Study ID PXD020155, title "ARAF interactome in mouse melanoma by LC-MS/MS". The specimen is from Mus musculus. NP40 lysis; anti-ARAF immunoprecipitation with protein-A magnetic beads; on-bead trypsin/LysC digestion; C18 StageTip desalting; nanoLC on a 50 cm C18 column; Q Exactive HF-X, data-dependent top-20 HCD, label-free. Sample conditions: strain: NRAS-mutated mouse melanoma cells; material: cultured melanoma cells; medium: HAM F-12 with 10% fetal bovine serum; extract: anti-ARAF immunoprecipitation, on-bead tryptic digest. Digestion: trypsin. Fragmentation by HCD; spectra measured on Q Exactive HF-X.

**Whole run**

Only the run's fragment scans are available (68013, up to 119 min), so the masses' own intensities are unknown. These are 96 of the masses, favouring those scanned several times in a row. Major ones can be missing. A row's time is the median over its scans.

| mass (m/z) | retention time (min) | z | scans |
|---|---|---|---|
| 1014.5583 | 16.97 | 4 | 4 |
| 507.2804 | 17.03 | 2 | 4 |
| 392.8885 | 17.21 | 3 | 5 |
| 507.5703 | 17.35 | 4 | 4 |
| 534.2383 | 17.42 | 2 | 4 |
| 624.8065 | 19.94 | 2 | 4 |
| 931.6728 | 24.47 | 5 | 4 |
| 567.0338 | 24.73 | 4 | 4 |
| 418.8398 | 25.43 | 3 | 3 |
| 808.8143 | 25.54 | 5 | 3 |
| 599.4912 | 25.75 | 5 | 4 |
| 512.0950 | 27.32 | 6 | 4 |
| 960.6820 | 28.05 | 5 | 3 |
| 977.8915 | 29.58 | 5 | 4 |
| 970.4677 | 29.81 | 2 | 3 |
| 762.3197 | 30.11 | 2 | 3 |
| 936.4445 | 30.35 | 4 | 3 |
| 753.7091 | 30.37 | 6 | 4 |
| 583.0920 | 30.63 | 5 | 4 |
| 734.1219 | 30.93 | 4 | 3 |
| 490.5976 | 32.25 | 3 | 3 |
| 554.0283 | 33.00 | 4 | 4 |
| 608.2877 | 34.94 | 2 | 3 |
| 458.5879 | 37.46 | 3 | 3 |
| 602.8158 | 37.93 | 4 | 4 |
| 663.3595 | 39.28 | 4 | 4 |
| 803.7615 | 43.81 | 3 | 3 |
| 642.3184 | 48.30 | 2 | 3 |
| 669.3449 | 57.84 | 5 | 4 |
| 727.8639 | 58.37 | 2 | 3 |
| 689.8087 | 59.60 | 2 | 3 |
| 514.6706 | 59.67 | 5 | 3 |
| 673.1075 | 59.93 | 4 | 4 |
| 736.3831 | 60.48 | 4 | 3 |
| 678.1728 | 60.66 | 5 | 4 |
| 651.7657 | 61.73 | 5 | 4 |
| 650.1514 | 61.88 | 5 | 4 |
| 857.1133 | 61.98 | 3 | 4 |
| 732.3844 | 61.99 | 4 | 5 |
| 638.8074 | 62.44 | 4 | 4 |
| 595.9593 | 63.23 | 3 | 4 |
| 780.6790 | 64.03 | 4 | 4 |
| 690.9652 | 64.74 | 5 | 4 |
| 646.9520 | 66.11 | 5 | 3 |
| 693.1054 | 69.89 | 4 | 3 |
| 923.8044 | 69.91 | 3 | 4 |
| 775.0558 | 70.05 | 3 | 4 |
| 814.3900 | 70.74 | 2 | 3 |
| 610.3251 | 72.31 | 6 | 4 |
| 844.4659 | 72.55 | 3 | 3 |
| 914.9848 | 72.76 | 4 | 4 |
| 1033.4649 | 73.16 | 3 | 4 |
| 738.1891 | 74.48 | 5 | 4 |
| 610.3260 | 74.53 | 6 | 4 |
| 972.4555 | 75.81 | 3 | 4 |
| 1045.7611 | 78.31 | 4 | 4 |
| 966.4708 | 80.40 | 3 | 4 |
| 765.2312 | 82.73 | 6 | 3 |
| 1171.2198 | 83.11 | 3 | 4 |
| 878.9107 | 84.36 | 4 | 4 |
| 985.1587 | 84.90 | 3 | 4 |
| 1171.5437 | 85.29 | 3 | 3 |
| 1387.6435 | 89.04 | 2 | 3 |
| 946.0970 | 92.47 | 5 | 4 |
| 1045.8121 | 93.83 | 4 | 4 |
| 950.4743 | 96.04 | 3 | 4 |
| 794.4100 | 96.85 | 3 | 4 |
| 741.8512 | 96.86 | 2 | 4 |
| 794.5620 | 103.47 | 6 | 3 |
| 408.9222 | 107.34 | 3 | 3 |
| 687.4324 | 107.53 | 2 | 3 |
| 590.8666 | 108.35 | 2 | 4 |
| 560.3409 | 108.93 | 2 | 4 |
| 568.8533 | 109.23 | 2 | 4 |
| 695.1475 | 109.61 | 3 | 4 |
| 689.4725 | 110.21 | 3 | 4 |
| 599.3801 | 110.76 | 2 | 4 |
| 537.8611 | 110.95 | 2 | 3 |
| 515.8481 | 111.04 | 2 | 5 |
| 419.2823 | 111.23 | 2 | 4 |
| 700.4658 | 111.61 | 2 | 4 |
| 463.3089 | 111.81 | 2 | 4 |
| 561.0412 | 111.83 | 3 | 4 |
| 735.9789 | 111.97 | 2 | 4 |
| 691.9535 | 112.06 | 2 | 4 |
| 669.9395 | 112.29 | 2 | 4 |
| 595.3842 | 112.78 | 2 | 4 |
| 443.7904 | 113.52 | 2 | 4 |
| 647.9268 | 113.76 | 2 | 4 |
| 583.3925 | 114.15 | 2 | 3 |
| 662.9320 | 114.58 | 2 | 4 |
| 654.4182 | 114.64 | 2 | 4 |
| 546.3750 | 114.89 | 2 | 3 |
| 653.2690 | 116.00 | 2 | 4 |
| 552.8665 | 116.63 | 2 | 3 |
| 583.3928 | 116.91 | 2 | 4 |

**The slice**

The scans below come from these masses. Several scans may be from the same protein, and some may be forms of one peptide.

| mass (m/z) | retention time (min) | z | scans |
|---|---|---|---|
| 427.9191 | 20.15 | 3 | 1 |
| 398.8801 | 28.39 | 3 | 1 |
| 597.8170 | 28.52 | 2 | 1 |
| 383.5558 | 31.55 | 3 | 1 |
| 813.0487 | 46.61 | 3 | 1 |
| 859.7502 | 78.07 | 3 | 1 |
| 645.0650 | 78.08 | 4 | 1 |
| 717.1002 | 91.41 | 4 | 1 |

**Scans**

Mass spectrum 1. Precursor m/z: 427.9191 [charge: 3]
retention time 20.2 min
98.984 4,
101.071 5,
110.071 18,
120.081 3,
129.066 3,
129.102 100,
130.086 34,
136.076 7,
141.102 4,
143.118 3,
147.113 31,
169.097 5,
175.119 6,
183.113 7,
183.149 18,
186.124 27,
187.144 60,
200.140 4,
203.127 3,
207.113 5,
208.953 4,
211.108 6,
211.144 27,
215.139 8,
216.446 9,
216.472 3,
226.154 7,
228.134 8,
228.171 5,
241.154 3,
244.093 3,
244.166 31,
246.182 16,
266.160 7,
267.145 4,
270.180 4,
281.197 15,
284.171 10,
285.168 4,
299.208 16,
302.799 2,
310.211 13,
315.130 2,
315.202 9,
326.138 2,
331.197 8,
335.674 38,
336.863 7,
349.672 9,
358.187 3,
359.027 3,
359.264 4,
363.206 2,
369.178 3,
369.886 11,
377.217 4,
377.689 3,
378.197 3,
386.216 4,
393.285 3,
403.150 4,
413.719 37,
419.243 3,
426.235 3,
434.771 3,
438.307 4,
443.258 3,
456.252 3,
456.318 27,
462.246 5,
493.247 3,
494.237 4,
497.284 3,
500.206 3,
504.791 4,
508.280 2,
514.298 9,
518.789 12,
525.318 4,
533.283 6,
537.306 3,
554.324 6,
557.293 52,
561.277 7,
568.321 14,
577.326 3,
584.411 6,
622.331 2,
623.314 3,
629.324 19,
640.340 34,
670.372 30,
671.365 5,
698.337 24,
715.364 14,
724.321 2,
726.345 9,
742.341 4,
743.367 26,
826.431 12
Annotated peaks: 147.113 = y1 | 246.182 = y2 | 359.264 = y3 | 456.318 = y4 | 584.411 = y5 | 434.771 = y7^2 | 129.066 = b2 | 285.168 = b3 | 561.277 = b5 | 698.337 = b6 | 349.672 = b6^2 | 826.431 = b7 | 413.719 = b7^2 | 462.246 = b8^2 | 518.789 = b9^2 | 568.321 = b10^2 | 129.102 = y1-18 | 130.086 = y1-17 | 228.171 = y2-18 | 438.307 = y4-18 | 101.071 = a2 | 533.283 = a5 | 310.211 = internal-PLV | 110.071 = imm. H | 120.081 = imm. F
Rank 1: AGREFHKPLVK (99%)
Another precursor seems to contribute: LNDAQAPK (2+), giving 228.134 = b2 | 244.166 = y2 | 315.202 = y3 | 443.258 = y4 | 514.298 = y5 | 629.324 = y6 | 743.367 = y7

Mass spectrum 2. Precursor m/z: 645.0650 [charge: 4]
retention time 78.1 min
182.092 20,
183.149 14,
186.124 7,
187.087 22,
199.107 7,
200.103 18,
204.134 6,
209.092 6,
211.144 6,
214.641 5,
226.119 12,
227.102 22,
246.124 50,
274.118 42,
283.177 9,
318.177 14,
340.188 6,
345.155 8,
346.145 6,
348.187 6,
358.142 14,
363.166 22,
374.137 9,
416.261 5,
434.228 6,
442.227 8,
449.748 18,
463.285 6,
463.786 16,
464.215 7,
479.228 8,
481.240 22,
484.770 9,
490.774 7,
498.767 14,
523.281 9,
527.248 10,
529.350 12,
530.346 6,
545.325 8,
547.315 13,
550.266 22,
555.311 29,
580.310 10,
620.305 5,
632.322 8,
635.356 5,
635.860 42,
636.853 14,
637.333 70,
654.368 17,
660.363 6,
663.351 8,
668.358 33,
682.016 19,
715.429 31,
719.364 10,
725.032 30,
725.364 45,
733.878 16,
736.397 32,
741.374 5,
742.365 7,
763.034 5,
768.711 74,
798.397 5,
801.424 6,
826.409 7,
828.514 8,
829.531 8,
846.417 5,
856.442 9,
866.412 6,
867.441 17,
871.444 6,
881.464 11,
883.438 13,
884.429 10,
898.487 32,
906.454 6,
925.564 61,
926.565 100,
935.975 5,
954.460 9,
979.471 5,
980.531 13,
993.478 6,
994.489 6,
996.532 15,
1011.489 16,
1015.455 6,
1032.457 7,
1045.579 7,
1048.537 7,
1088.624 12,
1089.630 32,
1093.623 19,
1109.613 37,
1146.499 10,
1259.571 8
Annotated peaks: 214.641 = y3^2 | 654.368 = y5 | 898.487 = y7 | 449.748 = y7^2 | 523.281 = y8^2 | 636.853 = y10^2 | 682.016 = y17^3 | 725.032 = y18^3 | 768.711 = y19^3 | 274.118 = b2 | 881.464 = y7-17 | 856.442 = y14-17^2 | 246.124 = a2 | 725.364 = y18^3 M+1
Rank 1: SWMEDSLNRADNIFPFPERPR (90%)
Another precursor seems to contribute: THLRDMIILPEM(ox)VGSMVGVYNGK (4+), giving 204.134 = y2 | 318.177 = y3 | 481.240 = y4 | 580.310 = y5 | 637.333 = y6 | 736.397 = y7 | 867.441 = y8 | 980.531 = b8 | 1011.489 = y10 | 1093.623 = b9

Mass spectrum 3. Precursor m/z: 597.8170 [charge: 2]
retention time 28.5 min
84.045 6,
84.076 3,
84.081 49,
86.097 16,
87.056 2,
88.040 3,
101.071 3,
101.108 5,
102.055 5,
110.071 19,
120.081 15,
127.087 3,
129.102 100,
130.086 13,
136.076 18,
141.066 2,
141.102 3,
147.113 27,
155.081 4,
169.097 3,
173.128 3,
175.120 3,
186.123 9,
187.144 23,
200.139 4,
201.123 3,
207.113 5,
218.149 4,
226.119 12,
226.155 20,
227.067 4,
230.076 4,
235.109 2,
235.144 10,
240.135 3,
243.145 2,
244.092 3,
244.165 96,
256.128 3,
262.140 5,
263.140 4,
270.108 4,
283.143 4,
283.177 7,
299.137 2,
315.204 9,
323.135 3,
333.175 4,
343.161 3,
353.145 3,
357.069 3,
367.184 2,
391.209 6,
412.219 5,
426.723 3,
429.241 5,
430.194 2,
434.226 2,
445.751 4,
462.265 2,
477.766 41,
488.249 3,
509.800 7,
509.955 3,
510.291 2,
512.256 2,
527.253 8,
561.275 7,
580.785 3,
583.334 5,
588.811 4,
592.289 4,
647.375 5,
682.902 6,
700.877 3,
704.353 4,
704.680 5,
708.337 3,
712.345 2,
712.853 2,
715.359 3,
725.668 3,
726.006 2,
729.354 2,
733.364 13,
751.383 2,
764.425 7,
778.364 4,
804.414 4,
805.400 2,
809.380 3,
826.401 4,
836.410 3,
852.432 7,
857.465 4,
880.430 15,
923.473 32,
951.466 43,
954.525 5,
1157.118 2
Annotated peaks: 147.113 = y1 | 244.165 = y2 | 315.204 = y3 | 462.265 = y4 | 804.414 = y8 | 235.109 = b2 | 391.209 = b3 | 733.364 = b7 | 367.184 = b7^2 | 880.430 = b8 | 951.466 = b9 | 129.102 = y1-18 | 130.086 = y1-17 | 226.155 = y2-18 | 715.359 = b7-18 | 207.113 = a2 | 852.432 = a8 | 923.473 = a9 | 588.811 = parent-18^2 | 343.161 = internal-PSSA | 84.081 = imm. K-17 | 101.108 = imm. K | 120.081 = imm. F | 136.076 = imm. Y
Rank 1: YARPSSAFAPK (99%)

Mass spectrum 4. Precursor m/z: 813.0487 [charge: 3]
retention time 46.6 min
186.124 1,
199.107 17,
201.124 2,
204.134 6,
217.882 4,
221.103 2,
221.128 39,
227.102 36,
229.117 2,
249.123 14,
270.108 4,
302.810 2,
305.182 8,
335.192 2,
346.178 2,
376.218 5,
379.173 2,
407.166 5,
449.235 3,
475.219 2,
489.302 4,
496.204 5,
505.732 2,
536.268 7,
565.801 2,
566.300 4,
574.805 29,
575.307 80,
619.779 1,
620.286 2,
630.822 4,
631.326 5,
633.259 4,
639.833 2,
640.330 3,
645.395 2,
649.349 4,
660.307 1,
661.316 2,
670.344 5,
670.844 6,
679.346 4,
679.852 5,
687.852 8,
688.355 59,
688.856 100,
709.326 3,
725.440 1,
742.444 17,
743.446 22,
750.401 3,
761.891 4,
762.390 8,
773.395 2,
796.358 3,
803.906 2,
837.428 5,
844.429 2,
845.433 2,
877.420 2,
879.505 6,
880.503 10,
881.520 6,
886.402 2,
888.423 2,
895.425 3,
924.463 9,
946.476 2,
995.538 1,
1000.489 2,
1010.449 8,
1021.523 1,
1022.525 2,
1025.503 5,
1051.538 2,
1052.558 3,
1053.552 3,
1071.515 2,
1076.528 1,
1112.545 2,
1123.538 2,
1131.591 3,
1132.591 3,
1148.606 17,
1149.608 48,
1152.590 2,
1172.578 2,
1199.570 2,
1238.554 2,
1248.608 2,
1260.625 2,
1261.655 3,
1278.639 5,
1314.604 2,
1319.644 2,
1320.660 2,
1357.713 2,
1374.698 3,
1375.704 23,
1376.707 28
Annotated peaks: 335.192 = y3 | 449.235 = y4 | 536.268 = y5 | 649.349 = y6 | 750.401 = y7 | 837.428 = y8 | 924.463 = y9 | 1025.503 = y10 | 1112.545 = y11 | 1199.570 = y12 | 1314.604 = y13 | 709.326 = b7 | 796.358 = b8 | 895.425 = b9 | 1010.449 = b10 | 505.732 = b10^2 | 1123.538 = b11 | 1238.554 = b12 | 619.779 = b12^2 | 620.286 = b6-18 | 877.420 = b9-18
Rank 1: GLQDHSASVDLDSSTSSTLSNTSK (90%)

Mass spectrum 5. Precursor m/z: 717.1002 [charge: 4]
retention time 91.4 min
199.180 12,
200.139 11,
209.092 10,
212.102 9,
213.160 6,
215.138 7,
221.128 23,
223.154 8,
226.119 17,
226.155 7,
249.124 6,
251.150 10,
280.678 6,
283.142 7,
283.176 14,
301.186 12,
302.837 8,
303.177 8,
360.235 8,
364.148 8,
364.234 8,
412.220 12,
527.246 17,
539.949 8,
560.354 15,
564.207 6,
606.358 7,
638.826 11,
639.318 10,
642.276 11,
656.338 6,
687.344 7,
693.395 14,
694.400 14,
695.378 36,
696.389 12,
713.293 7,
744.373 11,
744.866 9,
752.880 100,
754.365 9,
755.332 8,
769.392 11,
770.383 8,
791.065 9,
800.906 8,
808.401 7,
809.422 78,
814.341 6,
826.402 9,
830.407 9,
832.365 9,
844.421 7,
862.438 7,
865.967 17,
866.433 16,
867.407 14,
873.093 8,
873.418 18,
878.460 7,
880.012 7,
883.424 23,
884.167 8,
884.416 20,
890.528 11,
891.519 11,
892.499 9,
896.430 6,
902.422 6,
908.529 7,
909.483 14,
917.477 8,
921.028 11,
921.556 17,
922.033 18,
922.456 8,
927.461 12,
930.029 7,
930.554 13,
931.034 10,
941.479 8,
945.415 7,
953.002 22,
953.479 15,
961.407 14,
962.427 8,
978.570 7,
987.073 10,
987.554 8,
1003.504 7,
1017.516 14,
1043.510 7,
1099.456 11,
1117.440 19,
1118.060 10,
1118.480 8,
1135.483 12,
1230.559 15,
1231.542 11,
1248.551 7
Annotated peaks: 360.235 = y3 | 560.354 = y5 | 280.678 = y5^2 | 638.826 = y11^2 | 695.378 = y12^2 | 752.880 = y13^2 | 809.422 = y14^2 | 539.949 = y14^3 | 865.967 = y15^2 | 909.483 = y16^2 | 953.002 = y17^2 | 1017.516 = y18^2 | 791.065 = y21^3 | 873.093 = y23^3 | 249.124 = b2 | 364.148 = b3 | 832.365 = b7 | 961.407 = b8 | 1135.483 = b10 | 1248.551 = b11 | 744.373 = y13-17^2 | 800.906 = y14-17^2 | 814.341 = b7-18 | 1230.559 = b11-18 | 221.128 = a2
Rank 1: TFDMHSLESSLIDIMRAENDSIKGR (99%)

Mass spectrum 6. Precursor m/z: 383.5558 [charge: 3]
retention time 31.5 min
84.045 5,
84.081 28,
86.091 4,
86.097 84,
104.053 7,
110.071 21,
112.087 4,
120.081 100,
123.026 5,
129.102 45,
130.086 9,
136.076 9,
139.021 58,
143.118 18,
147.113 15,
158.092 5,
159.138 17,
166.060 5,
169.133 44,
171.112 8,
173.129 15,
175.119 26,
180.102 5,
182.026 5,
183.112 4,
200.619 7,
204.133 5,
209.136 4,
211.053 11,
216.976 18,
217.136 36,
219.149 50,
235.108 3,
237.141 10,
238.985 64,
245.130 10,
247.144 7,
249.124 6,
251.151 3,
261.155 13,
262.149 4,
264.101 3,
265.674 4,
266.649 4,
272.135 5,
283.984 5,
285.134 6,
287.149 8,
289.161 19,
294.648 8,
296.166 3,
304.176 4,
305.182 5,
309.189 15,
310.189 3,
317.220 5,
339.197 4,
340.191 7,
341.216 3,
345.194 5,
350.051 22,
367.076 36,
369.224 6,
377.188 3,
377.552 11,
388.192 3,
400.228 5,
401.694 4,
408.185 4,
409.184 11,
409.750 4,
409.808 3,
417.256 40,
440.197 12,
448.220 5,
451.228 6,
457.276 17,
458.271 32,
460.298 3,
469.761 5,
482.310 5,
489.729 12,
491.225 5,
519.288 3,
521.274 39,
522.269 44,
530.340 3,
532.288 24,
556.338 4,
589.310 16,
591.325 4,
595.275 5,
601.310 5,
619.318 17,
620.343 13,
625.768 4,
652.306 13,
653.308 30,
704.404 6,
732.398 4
Annotated peaks: 175.119 = y1 | 289.161 = y2 | 530.340 = y4 | 265.674 = y4^2 | 309.189 = y5^2 | 304.176 = b2 | 417.256 = b3 | 209.136 = b3^2 | 532.288 = b4 | 266.649 = b4^2 | 619.318 = b5 | 732.398 = b6 | 158.092 = y1-17 | 272.135 = y2-17 | 287.149 = b2-17 | 400.228 = b3-17 | 200.619 = b3-17^2 | 601.310 = b5-18 | 591.325 = a5 | 704.404 = a6 | 377.552 = parent-18^3 | 84.081 = imm. K-17 | 86.097 = imm. L/I | 112.087 = imm. R-17 | 120.081 = imm. F
Rank 1: FRLDSLKNR (99%)

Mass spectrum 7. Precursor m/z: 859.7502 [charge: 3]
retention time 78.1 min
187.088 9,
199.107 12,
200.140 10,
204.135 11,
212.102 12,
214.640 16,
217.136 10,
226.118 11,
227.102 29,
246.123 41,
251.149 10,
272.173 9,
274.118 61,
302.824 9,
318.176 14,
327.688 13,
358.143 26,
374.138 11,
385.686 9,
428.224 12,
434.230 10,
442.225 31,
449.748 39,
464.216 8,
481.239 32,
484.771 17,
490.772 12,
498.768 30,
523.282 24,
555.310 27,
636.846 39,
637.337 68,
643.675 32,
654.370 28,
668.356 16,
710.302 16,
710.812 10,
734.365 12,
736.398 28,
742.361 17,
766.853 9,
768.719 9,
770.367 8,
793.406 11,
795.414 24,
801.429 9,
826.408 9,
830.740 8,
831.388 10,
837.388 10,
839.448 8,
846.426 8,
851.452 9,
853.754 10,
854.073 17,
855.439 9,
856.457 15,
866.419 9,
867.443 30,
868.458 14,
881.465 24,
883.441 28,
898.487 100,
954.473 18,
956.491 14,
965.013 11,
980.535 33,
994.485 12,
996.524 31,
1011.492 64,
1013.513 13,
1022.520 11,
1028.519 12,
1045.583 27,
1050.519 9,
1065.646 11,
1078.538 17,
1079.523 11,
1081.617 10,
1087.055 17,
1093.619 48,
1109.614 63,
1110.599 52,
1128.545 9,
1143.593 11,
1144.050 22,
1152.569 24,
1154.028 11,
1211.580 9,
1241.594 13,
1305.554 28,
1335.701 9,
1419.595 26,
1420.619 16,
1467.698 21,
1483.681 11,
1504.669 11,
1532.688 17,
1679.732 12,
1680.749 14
The same neutral mass as scan 2, in a different charge state and at about the same time. Recurring here: scan 2's b2, y3^2, y5, y7, y7^2, y8^2 and y10^2.
Annotated peaks: 272.173 = y2 | 214.640 = y3^2 | 654.370 = y5 | 327.688 = y5^2 | 801.429 = y6 | 898.487 = y7 | 449.748 = y7^2 | 523.282 = y8^2 | 636.846 = y10^2 | 965.013 = y16^2 | 1022.520 = y17^2 | 1087.055 = y18^2 | 1152.569 = y19^2 | 830.740 = y20^3 | 274.118 = b2 | 1305.554 = b11 | 1419.595 = b12 | 710.302 = b12^2 | 1532.688 = b13 | 766.853 = b13^2 | 1679.732 = b14 | 637.337 = y5-17 | 881.465 = y7-17 | 1028.519 = y8-17 | 956.491 = y16-17^2 | 1013.513 = y17-18^2 | 1078.538 = y18-17^2 | 1144.050 = y19-17^2 | 246.123 = a2 | 853.754 = parent-18^3 | 854.073 = parent-17^3 | 1680.749 = b14 M+1
Rank 1: SWMEDSLNRADNIFPFPERPR (99%)
Another precursor seems to contribute: THLRDMIILPEM(ox)VGSMVGVYNGK (3+), giving 204.135 = y2 | 318.176 = y3 | 481.239 = y4 | 736.398 = y7 | 867.443 = y8 | 954.473 = y9 | 980.535 = b8 | 1011.492 = y10 | 1093.619 = b9

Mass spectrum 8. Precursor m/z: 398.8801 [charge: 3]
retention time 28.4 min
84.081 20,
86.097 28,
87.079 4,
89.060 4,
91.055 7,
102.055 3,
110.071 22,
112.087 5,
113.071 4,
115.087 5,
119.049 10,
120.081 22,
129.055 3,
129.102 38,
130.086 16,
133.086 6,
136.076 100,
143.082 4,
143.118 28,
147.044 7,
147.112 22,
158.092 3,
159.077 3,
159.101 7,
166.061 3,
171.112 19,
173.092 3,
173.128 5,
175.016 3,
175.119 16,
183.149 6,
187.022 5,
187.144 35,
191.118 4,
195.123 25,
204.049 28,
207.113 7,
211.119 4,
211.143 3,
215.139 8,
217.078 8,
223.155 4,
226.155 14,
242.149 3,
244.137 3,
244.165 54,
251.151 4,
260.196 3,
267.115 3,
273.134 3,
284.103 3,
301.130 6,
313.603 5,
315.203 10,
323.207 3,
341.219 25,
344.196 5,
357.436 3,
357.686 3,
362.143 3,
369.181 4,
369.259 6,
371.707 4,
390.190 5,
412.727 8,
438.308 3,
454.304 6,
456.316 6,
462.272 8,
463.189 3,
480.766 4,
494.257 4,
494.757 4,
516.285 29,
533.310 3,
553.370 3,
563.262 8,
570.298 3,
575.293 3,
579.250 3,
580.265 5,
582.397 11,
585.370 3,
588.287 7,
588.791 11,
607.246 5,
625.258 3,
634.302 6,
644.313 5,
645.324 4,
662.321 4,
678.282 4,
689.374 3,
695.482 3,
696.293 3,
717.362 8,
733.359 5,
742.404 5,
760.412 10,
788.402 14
The same neutral mass as scan 3, in a different charge state and at about the same time. Shared peaks include scan 3's b7, y1, y2, y3 and y4.
Annotated peaks: 147.112 = y1 | 244.165 = y2 | 315.203 = y3 | 462.272 = y4 | 533.310 = y5 | 480.766 = y9^2 | 516.285 = y10^2 | 575.293 = b5 | 662.321 = b6 | 733.359 = b7 | 129.102 = y1-18 | 130.086 = y1-17 | 226.155 = y2-18 | 644.313 = b6-18 | 207.113 = a2 | 84.081 = imm. K-17 | 112.087 = imm. R-17 | 120.081 = imm. F | 136.076 = imm. Y
Rank 1: YARPSSAFAPK (99%)
Another precursor seems to contribute: TLKLPPK (2+), giving 215.139 = b2 | 341.219 = y3 | 454.304 = y4 | 456.316 = b4 | 553.370 = b5 | 582.397 = y5 | 695.482 = y6

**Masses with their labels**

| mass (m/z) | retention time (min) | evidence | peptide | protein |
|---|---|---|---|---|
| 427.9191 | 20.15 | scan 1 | AGREFHKPLVK | Cpeb4 (or a close relative) |
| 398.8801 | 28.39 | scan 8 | YARPSSAFAPK | Cpeb4 |
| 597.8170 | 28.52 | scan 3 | YARPSSAFAPK | Cpeb4 |
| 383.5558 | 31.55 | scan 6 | FRLDSLKNR | Tbc1d1 |
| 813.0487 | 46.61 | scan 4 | GLQDHSASVDLDSSTSSTLSNTSK | Tbc1d1 |
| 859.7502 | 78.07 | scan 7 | SWMEDSLNRADNIFPFPERPR | Cpeb4 |
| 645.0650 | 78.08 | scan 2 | SWMEDSLNRADNIFPFPERPR | Cpeb4 |
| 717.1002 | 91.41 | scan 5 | TFDMHSLESSLIDIMRAENDSIKGR | Cpeb4 |

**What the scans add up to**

- Scans 1, 2, 3, 5, 7 and 8: 4 peptides of Cytoplasmic polyadenylation element-binding protein 4 (Cpeb4, Q7TN98). These scans cover residues 348-404 and 705-715 of its 729 residues. 1 of the peptides could also come from a close relative.
- Scans 4 and 6: 2 peptides of TBC1 domain family member 1 (Tbc1d1, Q60949). These scans cover residues 485-493 and 514-537 of its 1255 residues.